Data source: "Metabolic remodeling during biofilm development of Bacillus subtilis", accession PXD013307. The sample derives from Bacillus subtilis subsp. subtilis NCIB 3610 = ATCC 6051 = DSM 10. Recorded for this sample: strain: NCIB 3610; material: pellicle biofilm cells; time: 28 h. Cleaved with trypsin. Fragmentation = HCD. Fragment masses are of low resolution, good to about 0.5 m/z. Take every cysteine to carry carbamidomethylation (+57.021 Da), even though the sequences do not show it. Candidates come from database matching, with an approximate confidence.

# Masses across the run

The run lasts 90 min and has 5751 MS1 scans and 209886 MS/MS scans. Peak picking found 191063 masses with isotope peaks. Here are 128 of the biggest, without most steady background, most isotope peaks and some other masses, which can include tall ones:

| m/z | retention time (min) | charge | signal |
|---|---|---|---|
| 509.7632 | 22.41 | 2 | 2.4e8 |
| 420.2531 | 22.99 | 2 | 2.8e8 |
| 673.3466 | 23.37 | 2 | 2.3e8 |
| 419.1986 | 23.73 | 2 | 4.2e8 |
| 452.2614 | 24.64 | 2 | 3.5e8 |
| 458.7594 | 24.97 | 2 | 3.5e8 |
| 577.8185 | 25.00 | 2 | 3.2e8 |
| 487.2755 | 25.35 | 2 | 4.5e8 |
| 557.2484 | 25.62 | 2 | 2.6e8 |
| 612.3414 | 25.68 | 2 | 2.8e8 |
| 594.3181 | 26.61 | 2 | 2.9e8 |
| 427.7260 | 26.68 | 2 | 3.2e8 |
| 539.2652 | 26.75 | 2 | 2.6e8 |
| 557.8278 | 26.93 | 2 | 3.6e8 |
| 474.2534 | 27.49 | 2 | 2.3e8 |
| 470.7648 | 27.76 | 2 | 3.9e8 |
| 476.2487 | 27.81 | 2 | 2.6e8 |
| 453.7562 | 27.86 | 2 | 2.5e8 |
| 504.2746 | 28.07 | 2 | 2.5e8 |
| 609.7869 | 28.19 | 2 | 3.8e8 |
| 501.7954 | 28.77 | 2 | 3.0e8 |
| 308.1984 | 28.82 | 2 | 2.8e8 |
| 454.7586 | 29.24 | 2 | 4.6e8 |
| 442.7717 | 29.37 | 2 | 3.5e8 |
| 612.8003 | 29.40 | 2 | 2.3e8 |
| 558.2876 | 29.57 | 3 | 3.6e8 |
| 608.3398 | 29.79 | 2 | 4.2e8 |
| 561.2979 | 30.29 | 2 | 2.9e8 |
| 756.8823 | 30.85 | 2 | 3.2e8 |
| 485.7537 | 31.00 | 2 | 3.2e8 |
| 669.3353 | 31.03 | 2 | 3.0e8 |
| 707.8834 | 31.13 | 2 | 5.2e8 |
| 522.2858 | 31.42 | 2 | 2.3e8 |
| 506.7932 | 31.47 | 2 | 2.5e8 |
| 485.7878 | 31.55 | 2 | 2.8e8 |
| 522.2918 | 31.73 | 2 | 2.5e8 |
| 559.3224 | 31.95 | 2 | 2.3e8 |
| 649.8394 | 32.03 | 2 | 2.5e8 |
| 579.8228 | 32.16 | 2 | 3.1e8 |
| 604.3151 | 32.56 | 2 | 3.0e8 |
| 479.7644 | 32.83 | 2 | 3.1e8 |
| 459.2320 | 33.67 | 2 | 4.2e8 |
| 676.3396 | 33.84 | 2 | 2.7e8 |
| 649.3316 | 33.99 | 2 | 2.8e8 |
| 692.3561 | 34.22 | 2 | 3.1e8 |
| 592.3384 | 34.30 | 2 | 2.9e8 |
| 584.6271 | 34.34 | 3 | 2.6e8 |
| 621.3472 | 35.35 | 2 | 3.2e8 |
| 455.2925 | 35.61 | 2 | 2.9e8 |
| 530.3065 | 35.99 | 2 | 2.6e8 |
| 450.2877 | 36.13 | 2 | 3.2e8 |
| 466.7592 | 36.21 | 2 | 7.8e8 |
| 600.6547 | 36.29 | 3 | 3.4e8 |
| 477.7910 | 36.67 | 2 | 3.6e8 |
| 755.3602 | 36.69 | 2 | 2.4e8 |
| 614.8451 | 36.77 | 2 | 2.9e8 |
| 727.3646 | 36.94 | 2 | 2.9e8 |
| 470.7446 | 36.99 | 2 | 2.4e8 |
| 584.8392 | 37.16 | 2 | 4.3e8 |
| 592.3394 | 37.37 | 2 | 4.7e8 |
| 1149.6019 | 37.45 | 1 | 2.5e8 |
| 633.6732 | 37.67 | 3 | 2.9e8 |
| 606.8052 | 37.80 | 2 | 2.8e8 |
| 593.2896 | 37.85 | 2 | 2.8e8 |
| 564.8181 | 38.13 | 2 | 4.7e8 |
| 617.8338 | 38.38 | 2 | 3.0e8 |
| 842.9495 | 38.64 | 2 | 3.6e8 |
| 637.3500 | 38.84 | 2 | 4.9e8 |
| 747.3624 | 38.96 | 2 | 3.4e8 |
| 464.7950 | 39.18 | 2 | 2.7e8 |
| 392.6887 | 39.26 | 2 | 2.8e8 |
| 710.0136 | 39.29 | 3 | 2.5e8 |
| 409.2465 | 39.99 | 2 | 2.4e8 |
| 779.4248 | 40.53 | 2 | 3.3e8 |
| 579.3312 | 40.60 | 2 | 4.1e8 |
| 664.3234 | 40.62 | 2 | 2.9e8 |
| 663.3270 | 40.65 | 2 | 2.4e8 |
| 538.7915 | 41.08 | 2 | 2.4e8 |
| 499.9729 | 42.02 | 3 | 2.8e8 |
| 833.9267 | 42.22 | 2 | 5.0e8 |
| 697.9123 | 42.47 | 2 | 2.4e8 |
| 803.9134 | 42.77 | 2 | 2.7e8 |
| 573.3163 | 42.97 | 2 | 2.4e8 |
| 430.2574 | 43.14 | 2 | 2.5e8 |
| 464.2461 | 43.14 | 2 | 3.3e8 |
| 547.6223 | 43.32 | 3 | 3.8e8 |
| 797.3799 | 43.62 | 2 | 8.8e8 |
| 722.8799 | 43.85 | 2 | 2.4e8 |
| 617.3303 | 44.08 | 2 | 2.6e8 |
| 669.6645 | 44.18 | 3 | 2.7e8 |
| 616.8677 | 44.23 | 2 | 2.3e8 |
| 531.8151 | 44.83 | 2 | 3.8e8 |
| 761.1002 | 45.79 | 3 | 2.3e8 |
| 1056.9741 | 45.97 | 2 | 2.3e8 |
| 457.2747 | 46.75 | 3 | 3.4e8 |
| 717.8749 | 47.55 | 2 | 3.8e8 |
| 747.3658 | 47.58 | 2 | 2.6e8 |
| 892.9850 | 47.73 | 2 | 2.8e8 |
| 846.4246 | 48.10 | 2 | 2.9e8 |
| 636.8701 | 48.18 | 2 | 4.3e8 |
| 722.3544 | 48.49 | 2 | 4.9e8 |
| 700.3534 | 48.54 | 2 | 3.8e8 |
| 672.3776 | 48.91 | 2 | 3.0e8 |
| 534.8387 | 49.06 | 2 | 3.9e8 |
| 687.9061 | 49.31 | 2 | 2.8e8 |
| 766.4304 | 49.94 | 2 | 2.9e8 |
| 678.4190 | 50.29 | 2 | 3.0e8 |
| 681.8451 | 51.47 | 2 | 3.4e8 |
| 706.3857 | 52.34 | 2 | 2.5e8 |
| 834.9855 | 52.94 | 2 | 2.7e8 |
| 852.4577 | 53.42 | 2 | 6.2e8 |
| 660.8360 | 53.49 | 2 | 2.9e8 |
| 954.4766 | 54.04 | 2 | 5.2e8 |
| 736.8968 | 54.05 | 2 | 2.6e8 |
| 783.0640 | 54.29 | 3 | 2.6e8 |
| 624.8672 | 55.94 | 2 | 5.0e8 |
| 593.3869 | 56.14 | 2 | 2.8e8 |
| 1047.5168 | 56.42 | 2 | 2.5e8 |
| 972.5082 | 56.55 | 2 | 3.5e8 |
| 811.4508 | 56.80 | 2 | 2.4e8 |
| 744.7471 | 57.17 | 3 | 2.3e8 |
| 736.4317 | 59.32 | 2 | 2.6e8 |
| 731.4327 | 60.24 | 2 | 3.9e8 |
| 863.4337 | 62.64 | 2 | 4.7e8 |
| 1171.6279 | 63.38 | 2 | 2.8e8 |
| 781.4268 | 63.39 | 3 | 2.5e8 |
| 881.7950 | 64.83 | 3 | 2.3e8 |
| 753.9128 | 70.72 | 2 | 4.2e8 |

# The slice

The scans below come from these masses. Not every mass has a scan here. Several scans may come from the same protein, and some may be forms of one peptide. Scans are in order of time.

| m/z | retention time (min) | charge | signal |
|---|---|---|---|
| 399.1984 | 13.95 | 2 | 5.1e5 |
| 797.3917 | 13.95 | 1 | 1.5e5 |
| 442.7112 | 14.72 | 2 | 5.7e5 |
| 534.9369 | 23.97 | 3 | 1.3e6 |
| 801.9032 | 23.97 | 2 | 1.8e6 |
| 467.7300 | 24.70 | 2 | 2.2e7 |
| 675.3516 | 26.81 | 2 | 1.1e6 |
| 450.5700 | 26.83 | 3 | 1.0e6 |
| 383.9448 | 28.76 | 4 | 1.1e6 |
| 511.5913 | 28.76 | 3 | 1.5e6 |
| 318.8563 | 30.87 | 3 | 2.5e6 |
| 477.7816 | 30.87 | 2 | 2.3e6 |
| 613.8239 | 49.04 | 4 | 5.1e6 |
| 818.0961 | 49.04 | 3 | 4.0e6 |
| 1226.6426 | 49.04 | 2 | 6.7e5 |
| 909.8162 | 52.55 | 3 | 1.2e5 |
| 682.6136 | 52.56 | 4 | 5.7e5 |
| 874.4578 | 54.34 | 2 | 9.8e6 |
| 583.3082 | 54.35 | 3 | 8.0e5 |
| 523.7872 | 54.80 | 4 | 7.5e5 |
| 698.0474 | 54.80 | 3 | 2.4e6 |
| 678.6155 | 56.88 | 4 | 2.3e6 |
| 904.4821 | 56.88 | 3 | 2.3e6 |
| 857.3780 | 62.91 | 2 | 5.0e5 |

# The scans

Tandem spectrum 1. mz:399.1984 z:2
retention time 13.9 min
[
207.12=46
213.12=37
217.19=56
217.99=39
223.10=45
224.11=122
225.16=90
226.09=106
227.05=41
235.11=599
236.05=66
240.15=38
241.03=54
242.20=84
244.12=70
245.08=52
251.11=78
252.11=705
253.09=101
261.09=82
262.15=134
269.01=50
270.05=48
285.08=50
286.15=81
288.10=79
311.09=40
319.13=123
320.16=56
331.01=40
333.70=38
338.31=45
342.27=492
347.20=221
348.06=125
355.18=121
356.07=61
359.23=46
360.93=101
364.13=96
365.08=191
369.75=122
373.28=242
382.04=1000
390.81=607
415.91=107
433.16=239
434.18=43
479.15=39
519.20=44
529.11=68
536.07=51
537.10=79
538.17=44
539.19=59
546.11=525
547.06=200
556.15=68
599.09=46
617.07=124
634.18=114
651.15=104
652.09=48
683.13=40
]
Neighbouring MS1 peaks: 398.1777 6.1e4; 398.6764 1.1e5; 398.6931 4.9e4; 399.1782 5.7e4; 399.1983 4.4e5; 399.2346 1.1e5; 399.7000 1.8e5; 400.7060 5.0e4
Call: NHLNGDK, probability 0.99
Protein: Queuine tRNA-ribosyltransferase (tgt, O32053)
Ion assignments:
a2: 224.11
b2-NH3: 235.11
y2-H2O: 244.12
b2: 252.11
y2: 262.15
y3: 319.13
y6++: 342.27
b3-H2O: 347.20
b3: 365.08
y4: 433.16
y4 isotope: 434.18
b4: 479.15
b5-NH3: 519.20
b5: 536.07
y5: 546.11
y5 isotope: 547.06
b6-NH3: 634.18
b6: 651.15
b6 isotope: 652.09

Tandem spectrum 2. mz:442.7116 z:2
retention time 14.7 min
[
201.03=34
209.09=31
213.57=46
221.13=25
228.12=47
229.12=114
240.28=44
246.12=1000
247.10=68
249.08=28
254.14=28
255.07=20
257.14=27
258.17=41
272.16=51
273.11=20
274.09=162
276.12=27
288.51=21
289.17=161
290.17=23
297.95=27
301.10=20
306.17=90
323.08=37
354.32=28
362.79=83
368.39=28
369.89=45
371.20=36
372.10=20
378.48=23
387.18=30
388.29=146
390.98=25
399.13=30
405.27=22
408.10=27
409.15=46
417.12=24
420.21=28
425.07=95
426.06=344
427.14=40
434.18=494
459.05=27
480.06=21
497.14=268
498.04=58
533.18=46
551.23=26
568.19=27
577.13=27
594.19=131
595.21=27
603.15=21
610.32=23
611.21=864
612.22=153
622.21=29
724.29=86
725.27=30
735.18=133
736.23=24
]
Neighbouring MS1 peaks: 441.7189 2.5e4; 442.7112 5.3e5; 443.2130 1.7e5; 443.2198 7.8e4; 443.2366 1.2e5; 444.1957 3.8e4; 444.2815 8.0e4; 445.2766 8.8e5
Call: CLNAHNR, probability 0.99
Protein: Queuine tRNA-ribosyltransferase (tgt, O32053)
Ion assignments:
a2: 246.12
b2: 274.09
y2: 289.17
y5++: 306.17
y6++: 362.79
y3-H2O: 408.10
y3-NH3: 409.15
y3: 426.06
y3 isotope: 427.14
b4: 459.05
y4: 497.14
y4 isotope: 498.04
y5-NH3: 594.19
y5-NH3 isotope: 595.21
y5: 611.21
y5 isotope: 612.22
y6: 724.29
y6 isotope: 725.27

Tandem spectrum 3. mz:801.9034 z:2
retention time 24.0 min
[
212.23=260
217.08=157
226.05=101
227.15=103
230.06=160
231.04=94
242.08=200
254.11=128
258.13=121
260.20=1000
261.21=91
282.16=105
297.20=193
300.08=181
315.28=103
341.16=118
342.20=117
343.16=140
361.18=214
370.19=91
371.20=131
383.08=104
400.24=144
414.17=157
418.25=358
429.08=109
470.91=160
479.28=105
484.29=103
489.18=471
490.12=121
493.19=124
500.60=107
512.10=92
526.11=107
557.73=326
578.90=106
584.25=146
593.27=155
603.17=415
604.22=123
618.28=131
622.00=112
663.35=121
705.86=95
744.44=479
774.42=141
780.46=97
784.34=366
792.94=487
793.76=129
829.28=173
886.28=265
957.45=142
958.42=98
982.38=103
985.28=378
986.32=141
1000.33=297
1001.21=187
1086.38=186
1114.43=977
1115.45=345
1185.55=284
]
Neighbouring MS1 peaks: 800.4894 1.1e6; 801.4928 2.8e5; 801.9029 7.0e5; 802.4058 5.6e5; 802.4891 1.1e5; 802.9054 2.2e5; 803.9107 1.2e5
Call: DTTERPEGVEAGTLK, probability 0.99
Protein: UDP-N-acetylglucosamine 2-epimerase (mnaA, P39131)
Ion assignments:
b2: 217.08
y2-H2O: 242.08
y2: 260.20
b3-H2O: 300.08
y3-H2O: 343.16
y3: 361.18
y4-H2O: 400.24
y4: 418.25
b4-H2O: 429.08
y5: 489.18
y5 isotope: 490.12
b10++: 557.73
y11++: 578.90
b5: 603.17
b5 isotope: 604.22
y6: 618.28
y14++: 744.44
y8: 774.42
parent-H2O++: 792.94
b7: 829.28
b8: 886.28
b9: 985.28
b9 isotope: 986.32
y10: 1000.33
y10 isotope: 1001.21
b10: 1114.43
b10 isotope: 1115.45
b11: 1185.55

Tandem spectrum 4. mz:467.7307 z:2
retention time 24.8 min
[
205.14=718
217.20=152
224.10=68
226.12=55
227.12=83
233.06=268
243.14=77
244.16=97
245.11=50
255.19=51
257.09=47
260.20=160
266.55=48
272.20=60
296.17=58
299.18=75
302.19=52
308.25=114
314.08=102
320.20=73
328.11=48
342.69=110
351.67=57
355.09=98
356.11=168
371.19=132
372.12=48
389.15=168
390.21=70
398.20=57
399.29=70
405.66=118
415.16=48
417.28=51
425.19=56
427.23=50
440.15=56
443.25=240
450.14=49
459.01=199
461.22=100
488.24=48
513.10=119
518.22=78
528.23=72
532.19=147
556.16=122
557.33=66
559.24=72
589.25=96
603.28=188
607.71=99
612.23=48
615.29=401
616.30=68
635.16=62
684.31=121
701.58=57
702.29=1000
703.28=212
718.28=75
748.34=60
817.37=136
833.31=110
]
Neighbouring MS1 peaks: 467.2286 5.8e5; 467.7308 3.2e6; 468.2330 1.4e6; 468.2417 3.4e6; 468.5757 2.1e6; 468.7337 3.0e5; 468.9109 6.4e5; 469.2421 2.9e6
Call: TMSPEELK, probability 0.99
Protein: Queuine tRNA-ribosyltransferase (tgt, O32053)
Ion assignments:
a2: 205.14
b2: 233.06
y2-NH3: 243.14
y2: 260.20
b3-H2O: 302.19
y5++: 308.25
b3: 320.20
y6++: 351.67
y3-H2O: 371.19
y3: 389.15
b5-H2O: 528.23
y5: 615.29
y5 isotope: 616.30
y6-H2O: 684.31
y6: 702.29
y6 isotope: 703.28
y7: 833.31

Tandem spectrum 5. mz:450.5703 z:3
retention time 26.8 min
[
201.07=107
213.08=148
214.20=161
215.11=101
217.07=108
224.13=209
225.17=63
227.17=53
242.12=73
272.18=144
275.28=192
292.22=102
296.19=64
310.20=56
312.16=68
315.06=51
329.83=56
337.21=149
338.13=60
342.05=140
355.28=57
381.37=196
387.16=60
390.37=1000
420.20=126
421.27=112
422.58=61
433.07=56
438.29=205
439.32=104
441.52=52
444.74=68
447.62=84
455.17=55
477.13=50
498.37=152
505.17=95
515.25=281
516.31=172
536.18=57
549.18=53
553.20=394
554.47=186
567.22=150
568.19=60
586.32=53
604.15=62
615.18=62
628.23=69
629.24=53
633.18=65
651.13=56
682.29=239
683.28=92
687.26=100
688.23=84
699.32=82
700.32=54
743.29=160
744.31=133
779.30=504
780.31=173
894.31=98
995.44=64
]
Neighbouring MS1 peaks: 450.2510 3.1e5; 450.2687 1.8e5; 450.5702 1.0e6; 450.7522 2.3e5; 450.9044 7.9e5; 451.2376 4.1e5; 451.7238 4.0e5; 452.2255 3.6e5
Call: QLLTDPDEYKK, probability 0.99
Protein: UDP-N-acetylglucosamine 2-epimerase (mnaA, P39131)
Ion assignments:
a2: 214.20
b2-H2O: 224.13
b2: 242.12
y2: 275.28
b3-H2O: 337.21
y5++: 342.05
b3: 355.28
y6++: 390.37
y3-H2O: 420.20
y3: 438.29
y7++ or b8-H2O++: 447.62
y8++: 498.37
y4-H2O: 549.18
b5-H2O: 553.20
y4: 567.22
y4 isotope: 568.19
y5: 682.29
y5 isotope: 683.28
y6: 779.30
y6 isotope: 780.31
y7: 894.31
y8: 995.44

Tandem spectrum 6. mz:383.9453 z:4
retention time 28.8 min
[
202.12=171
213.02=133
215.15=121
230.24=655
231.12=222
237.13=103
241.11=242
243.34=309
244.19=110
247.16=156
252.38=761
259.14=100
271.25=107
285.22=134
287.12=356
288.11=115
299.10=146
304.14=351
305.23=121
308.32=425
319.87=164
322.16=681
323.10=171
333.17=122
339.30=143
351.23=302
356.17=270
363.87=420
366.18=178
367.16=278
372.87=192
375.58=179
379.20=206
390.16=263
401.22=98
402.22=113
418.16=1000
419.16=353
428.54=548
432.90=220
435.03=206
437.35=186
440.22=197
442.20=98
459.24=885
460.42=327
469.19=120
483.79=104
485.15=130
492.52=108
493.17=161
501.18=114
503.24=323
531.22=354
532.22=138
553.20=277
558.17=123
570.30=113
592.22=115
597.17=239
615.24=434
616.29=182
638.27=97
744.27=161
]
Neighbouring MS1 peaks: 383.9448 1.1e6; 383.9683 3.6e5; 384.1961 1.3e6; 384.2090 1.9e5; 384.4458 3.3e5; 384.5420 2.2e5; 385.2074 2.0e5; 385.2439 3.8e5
Call: FRNIEEEGVHFR, probability 0.99
Protein: Queuine tRNA-ribosyltransferase (tgt, O32053)
Ion assignments:
y3++: 230.24
b2-NH3: 287.12
b2: 304.14
y5++: 308.32
y2: 322.16
y6++ or y9+++: 372.87
a3: 390.16
b3: 418.16
b3 isotope: 419.16
y7++: 437.35
y3-NH3: 442.20
y3: 459.24
y3 isotope: 460.42
b4: 531.22
b4 isotope: 532.22
y9++ or y4: 558.17
y5 or y10++: 615.24
y6: 744.27

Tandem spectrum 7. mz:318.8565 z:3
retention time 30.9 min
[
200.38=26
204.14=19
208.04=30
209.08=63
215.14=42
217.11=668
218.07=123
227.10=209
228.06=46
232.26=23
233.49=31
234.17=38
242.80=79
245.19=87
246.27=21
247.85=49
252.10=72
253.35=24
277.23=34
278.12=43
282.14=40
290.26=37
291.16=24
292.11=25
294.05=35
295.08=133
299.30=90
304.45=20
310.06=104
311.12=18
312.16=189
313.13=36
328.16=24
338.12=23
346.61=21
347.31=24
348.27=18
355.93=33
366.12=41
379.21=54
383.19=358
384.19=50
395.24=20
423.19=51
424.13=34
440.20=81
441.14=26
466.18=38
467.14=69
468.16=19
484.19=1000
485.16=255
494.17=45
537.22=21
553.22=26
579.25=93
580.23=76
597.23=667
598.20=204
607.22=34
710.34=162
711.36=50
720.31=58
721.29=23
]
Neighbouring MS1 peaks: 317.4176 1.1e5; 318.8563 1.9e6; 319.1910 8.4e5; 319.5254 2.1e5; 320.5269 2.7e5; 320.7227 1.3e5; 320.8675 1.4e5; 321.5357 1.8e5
Call: MILLTAHR, probability 0.99
Protein: UDP-N-acetylglucosamine 2-epimerase (mnaA, P39131)
Ion assignments:
a2: 217.11
b2-H2O or b4-H2O++: 227.10
b2: 245.19
y2-NH3: 295.08
y5++: 299.30
y2: 312.16
y3: 383.19
y3 isotope: 384.19
y4: 484.19
y4 isotope: 485.16
y5-H2O: 579.25
y5: 597.23
y5 isotope: 598.20
y6: 710.34
y6 isotope: 711.36

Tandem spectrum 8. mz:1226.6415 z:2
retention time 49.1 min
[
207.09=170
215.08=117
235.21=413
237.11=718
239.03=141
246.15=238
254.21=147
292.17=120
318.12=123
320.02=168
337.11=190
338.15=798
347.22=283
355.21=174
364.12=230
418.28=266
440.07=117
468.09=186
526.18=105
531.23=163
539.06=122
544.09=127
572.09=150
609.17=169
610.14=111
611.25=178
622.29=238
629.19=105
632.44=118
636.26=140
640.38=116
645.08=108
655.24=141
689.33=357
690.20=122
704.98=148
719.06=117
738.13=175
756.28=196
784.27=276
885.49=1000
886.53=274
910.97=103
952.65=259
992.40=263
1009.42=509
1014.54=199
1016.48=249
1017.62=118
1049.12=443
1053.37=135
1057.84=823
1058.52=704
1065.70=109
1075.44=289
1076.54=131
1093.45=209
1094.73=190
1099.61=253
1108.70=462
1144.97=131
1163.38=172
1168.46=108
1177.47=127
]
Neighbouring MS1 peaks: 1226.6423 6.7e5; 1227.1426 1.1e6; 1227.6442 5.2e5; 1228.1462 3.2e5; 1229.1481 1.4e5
Call: VHTPHGSFETPVFMPVGTLATVK, probability 0.99
Protein: Queuine tRNA-ribosyltransferase (tgt, O32053)
Ion assignments:
b2: 237.11
y2: 246.15
b3: 338.15
y3: 347.22
y4: 418.28
y5: 531.23
b6-H2O: 611.25
b6: 629.19
y6: 632.44
y7: 689.33
y7 isotope: 690.20
y9: 885.49
y9 isotope: 886.53
b9: 992.40
y19++: 1009.42
y10: 1016.48
y10 isotope: 1017.62
y20-H2O++: 1049.12
y20++: 1057.84
b10-H2O: 1075.44
b10-H2O isotope: 1076.54
b10: 1093.45
y21++: 1108.70

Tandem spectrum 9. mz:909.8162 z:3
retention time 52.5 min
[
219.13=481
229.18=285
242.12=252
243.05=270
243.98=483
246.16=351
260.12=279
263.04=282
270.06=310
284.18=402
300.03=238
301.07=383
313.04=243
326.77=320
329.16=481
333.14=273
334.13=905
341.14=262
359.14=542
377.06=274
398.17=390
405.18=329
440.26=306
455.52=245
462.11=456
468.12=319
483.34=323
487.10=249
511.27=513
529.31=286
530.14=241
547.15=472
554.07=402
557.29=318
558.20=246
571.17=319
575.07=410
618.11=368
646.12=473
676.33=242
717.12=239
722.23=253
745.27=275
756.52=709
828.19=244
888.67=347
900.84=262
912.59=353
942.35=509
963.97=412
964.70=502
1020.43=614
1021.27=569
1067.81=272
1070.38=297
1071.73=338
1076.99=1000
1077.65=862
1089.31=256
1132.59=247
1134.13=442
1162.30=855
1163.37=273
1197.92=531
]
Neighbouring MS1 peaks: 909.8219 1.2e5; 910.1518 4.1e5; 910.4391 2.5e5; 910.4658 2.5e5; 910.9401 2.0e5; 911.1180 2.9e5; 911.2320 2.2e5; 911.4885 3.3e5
Call: AM[Oxidation]DAGIILSNTYHLWLRPGQDIVK, probability 0.99
Protein: Queuine tRNA-ribosyltransferase (tgt, O32053)
Ion assignments:
b2: 219.13
y2-NH3: 229.18
y2: 246.16
b3: 334.13
y3-H2O: 341.14
y3: 359.14
a4: 377.06
b4: 405.18
b5: 462.11
b6: 575.07
y7: 756.52
b22+++: 828.19
y8: 912.59
y16++: 963.97
y17++: 1020.43
y18++: 1076.99
y19++: 1134.13
y20++: 1162.30
y21++: 1197.92

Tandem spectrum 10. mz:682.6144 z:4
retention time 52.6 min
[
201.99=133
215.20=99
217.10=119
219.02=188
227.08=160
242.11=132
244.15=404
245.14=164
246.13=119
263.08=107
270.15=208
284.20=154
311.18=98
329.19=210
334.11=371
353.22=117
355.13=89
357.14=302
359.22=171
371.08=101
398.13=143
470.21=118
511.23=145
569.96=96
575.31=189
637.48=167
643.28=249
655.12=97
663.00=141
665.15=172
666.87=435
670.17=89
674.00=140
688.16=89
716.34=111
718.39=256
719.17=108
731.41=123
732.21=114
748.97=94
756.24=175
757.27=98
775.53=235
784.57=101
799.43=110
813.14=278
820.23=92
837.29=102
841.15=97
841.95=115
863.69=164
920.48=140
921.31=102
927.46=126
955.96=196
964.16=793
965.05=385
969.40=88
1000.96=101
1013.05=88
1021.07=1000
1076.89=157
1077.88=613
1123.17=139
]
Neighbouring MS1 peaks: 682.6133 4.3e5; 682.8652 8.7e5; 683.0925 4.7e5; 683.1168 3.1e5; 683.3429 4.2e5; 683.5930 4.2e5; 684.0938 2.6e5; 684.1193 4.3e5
Same neutral mass as scan 9, in a different charge state and at about the same time. Recurring here: that scan's b2, b3, b6, y2, y3 and y16++.
Call: AM[Oxidation]DAGIILSNTYHLWLRPGQDIVK, probability 0.99
Protein: Queuine tRNA-ribosyltransferase (tgt, O32053)
Ion assignments:
b2: 219.02
y2: 246.13
b3: 334.11
y3: 359.22
b6: 575.31
y11++: 663.00
y12++: 731.41
y7 or y19+++: 756.24
y13++: 813.14
y14++: 863.69
y15++: 920.48
y16++: 964.16

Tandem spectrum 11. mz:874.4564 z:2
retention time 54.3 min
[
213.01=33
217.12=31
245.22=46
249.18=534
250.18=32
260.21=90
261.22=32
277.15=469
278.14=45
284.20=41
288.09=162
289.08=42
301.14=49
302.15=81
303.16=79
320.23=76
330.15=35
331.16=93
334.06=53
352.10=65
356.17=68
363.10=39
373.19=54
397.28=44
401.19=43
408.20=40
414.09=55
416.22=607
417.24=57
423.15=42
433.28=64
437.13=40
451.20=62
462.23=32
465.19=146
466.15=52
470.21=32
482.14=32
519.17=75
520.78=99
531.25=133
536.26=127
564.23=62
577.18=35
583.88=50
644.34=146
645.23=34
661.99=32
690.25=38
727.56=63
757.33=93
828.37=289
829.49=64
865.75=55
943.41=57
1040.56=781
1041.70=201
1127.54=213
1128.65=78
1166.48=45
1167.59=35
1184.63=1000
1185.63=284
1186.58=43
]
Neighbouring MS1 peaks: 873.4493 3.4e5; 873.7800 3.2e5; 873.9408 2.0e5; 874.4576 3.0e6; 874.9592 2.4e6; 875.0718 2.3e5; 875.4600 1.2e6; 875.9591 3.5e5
Call: YLMGVGSPDALIDGAIR, probability 0.99
Protein: Queuine tRNA-ribosyltransferase (tgt, O32053)
Ion assignments:
a2: 249.18
b2: 277.15
y2: 288.09
b3: 408.20
y4: 416.22
y4 isotope: 417.24
a4: 437.13
b4: 465.19
b4 isotope: 466.15
y10++: 520.78
y5: 531.25
a5: 536.26
b5: 564.23
y6: 644.34
y6 isotope: 645.23
b7-H2O: 690.25
y7: 757.33
y8: 828.37
y8 isotope: 829.49
y9: 943.41
y10: 1040.56
y10 isotope: 1041.70
y11: 1127.54
y11 isotope: 1128.65
y12: 1184.63
y12 isotope: 1185.63

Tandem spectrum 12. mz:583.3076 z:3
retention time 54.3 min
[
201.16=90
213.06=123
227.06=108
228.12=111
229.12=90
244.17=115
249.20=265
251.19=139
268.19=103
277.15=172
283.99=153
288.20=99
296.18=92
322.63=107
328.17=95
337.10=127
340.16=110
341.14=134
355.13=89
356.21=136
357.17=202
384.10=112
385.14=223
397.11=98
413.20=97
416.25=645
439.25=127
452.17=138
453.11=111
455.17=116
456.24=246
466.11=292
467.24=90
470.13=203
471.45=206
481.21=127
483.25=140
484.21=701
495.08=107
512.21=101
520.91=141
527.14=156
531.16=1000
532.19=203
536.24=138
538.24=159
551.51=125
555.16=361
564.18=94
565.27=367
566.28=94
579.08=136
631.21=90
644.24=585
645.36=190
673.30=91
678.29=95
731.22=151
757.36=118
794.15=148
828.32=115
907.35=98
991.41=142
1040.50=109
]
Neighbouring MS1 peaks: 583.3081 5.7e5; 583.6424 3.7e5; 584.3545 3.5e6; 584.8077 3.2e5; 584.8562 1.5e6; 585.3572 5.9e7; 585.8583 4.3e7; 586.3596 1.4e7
The same neutral mass as scan 11, in a different charge state and at about the same time. Recurring here: scan 11's b2, y2, y4, y5, y6, y7, y10 and y10++.
Call: YLMGVGSPDALIDGAIR, probability 0.99
Protein: Queuine tRNA-ribosyltransferase (tgt, O32053)
Ion assignments:
a2: 249.20
b2: 277.15
y2: 288.20
y6++: 322.63
y3-H2O: 341.14
y4: 416.25
y10++: 520.91
y5: 531.16
y5 isotope: 532.19
a5: 536.24
b5 or y11++: 564.18
y6: 644.24
y6 isotope: 645.36
y7: 757.36
b10: 991.41
y10: 1040.50

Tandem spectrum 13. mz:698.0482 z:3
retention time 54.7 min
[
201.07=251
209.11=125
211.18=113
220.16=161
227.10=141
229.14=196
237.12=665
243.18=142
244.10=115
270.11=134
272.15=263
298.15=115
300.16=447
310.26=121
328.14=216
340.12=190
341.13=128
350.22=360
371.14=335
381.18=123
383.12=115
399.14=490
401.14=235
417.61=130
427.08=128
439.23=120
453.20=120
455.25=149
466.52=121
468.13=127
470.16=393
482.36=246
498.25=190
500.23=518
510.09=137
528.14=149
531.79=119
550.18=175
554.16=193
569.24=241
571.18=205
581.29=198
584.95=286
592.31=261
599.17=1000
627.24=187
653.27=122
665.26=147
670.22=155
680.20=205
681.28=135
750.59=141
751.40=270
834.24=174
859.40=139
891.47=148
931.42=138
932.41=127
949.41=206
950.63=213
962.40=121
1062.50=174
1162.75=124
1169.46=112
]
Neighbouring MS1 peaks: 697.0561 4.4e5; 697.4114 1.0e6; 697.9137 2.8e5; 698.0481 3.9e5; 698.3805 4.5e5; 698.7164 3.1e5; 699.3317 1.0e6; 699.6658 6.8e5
Call: VHLIEPLEVIDFHNFAAK, probability 0.90
Protein: UDP-N-acetylglucosamine 2-epimerase (mnaA, P39131)
Ion assignments:
y2-NH3: 201.07
a2: 209.11
b2: 237.12
y3-NH3: 272.15
b3: 350.22
b8++: 466.52
y9++: 531.79
y5: 550.18
y10++: 581.29
b5: 592.31
y17+++: 665.26
y7: 834.24
b8 or y8-H2O: 931.42
y8: 949.41
y9: 1062.50

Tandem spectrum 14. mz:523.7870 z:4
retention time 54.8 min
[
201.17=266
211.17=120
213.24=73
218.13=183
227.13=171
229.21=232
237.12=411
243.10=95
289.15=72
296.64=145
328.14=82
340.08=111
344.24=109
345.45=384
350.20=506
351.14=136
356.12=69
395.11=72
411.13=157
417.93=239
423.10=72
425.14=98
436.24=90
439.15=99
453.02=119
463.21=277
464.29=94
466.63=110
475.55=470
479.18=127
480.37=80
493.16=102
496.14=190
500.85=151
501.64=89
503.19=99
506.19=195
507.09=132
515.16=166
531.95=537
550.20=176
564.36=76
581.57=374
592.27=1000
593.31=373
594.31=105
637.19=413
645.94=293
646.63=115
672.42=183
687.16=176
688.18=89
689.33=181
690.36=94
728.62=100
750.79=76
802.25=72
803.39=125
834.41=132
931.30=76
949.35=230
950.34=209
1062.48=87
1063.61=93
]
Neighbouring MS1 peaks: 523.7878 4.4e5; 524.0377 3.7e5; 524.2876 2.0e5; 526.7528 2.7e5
The same neutral mass as scan 13, at another charge and at about the same time. Recurring here: scan 13's b2, b3, b5, y5, y7, y8, y9 and y9++.
Call: VHLIEPLEVIDFHNFAAK, probability 0.99
Protein: UDP-N-acetylglucosamine 2-epimerase (mnaA, P39131)
Ion assignments:
y2: 218.13
b2: 237.12
y3: 289.15
b5++: 296.64
y6++: 344.24
b6++: 345.45
b3: 350.20
b3 isotope: 351.14
y4: 436.24
b4: 463.21
b4 isotope: 464.29
y9++: 531.95
y5: 550.20
a5: 564.36
y10++ or y15+++: 581.57
b5: 592.27
b5 isotope: 593.31
y11++: 645.94
y6: 687.16
y6 isotope: 688.18
b6: 689.33
b6 isotope: 690.36
y13++: 750.79
y7: 834.41
y8: 949.35
y9: 1062.48

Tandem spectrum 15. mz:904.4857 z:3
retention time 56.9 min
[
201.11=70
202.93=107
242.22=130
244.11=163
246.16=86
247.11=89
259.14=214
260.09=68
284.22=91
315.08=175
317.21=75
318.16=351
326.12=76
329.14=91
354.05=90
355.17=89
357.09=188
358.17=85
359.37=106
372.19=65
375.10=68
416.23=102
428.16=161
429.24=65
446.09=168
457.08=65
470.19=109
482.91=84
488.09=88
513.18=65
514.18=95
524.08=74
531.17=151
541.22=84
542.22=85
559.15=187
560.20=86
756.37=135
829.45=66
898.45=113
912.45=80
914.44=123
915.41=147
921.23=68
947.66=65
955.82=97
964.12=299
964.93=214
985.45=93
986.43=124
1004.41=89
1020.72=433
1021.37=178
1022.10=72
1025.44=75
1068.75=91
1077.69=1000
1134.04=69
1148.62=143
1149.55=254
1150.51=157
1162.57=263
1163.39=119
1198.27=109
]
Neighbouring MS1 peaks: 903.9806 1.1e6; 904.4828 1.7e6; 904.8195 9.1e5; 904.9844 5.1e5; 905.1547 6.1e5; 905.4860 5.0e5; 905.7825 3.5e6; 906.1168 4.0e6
Relative to scan 9, this peptide measures about 15.99 Da lighter. Shared peaks include scan 9's y2, y7, y8, y16++, y17++, y19++ and y20++. Moved by the same mass: that scan's b2 to 202.93, b3 to 318.16, b5 to 446.09, b6 to 559.15.
Call: AMDAGIILSNTYHLWLRPGQDIVK, probability 0.99
Protein: Queuine tRNA-ribosyltransferase (tgt, O32053)
Ion assignments:
b2: 202.93
y2: 246.16
b3: 318.16
b5: 446.09
y12+++: 488.09
y9++: 513.18
a6: 531.17
b6-H2O: 541.22
b6: 559.15
b6 isotope: 560.20
y7: 756.37
parent-H2O+++: 898.45
y8: 912.45
y16++: 964.12
b10: 986.43
y17++: 1020.72
y9: 1025.44
y19++: 1134.04
y20++: 1162.57

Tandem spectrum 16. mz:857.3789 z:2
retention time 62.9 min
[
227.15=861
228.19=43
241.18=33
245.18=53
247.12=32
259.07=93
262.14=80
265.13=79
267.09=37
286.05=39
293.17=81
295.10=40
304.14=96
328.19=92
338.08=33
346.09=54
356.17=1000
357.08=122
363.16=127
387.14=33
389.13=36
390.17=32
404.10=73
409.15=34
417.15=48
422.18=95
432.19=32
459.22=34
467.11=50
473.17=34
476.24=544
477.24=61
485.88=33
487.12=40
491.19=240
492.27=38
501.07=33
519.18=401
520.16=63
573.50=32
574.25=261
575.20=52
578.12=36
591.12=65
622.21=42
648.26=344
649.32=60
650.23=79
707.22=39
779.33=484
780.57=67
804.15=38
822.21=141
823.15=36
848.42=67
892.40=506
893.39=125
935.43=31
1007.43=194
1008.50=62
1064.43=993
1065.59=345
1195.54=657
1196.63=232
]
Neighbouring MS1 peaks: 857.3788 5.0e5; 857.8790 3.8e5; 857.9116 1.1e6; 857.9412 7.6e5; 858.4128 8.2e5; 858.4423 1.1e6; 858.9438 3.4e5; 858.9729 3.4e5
Call: KM[Oxidation]SQASNPYGDGEASR, probability 0.90
Protein: UDP-N-acetylglucosamine 2-epimerase (mnaA, P39131)
Ion assignments:
y2-NH3: 245.18
b2-NH3: 259.07
y2: 262.14
b3-NH3: 346.09
b3: 363.16
b4-H2O: 473.17
y9++: 476.24
b4: 491.19
b4 isotope: 492.27
y5: 519.18
y5 isotope: 520.16
b6: 649.32
parent-H2O++: 848.42
b11: 1195.54
b11 isotope: 1196.63

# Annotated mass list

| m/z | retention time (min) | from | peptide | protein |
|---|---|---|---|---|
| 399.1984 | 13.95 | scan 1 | NHLNGDK | tgt |
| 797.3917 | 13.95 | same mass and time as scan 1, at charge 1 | NHLNGDK | tgt |
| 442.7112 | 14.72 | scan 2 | CLNAHNR | tgt |
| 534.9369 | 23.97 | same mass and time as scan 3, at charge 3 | DTTERPEGVEAGTLK | mnaA |
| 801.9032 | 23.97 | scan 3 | DTTERPEGVEAGTLK | mnaA |
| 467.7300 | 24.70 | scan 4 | TMSPEELK | tgt |
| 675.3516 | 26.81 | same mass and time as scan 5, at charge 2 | QLLTDPDEYKK | mnaA |
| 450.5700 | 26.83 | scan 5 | QLLTDPDEYKK | mnaA |
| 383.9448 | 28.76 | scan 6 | FRNIEEEGVHFR | tgt |
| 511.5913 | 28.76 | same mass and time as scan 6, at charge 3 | FRNIEEEGVHFR | tgt |
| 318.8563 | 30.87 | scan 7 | MILLTAHR | mnaA |
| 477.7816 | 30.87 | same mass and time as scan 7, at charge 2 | MILLTAHR | mnaA |
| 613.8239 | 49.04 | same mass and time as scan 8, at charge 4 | VHTPHGSFETPVFMPVGTLATVK | tgt |
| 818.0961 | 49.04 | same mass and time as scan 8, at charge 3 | VHTPHGSFETPVFMPVGTLATVK | tgt |
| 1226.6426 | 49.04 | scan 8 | VHTPHGSFETPVFMPVGTLATVK | tgt |
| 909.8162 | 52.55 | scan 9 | AM[Oxidation]DAGIILSNTYHLWLRPGQDIVK | tgt |
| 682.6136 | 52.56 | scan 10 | AM[Oxidation]DAGIILSNTYHLWLRPGQDIVK | tgt |
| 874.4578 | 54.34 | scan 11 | YLMGVGSPDALIDGAIR | tgt |
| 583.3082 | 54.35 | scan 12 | YLMGVGSPDALIDGAIR | tgt |
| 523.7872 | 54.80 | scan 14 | VHLIEPLEVIDFHNFAAK | mnaA |
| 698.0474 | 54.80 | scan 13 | VHLIEPLEVIDFHNFAAK | mnaA |
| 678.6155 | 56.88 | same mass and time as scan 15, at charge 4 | AMDAGIILSNTYHLWLRPGQDIVK | tgt |
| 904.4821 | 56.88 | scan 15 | AMDAGIILSNTYHLWLRPGQDIVK | tgt |
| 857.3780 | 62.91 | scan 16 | KM[Oxidation]SQASNPYGDGEASR | mnaA |

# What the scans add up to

- Scans 1, 2, 4, 6, 8, 9, 10, 11, 12 and 15: 7 peptides of Queuine tRNA-ribosyltransferase (tgt, O32053). These scans cover residues 24-78, 108-126, 176-182 and 248-264 of its 381 residues.
- Scans 3, 5, 7, 13, 14 and 16: 5 peptides of UDP-N-acetylglucosamine 2-epimerase (mnaA, P39131). These scans cover residues 201-208, 259-276, 303-317 and 332-357 of its 380 residues.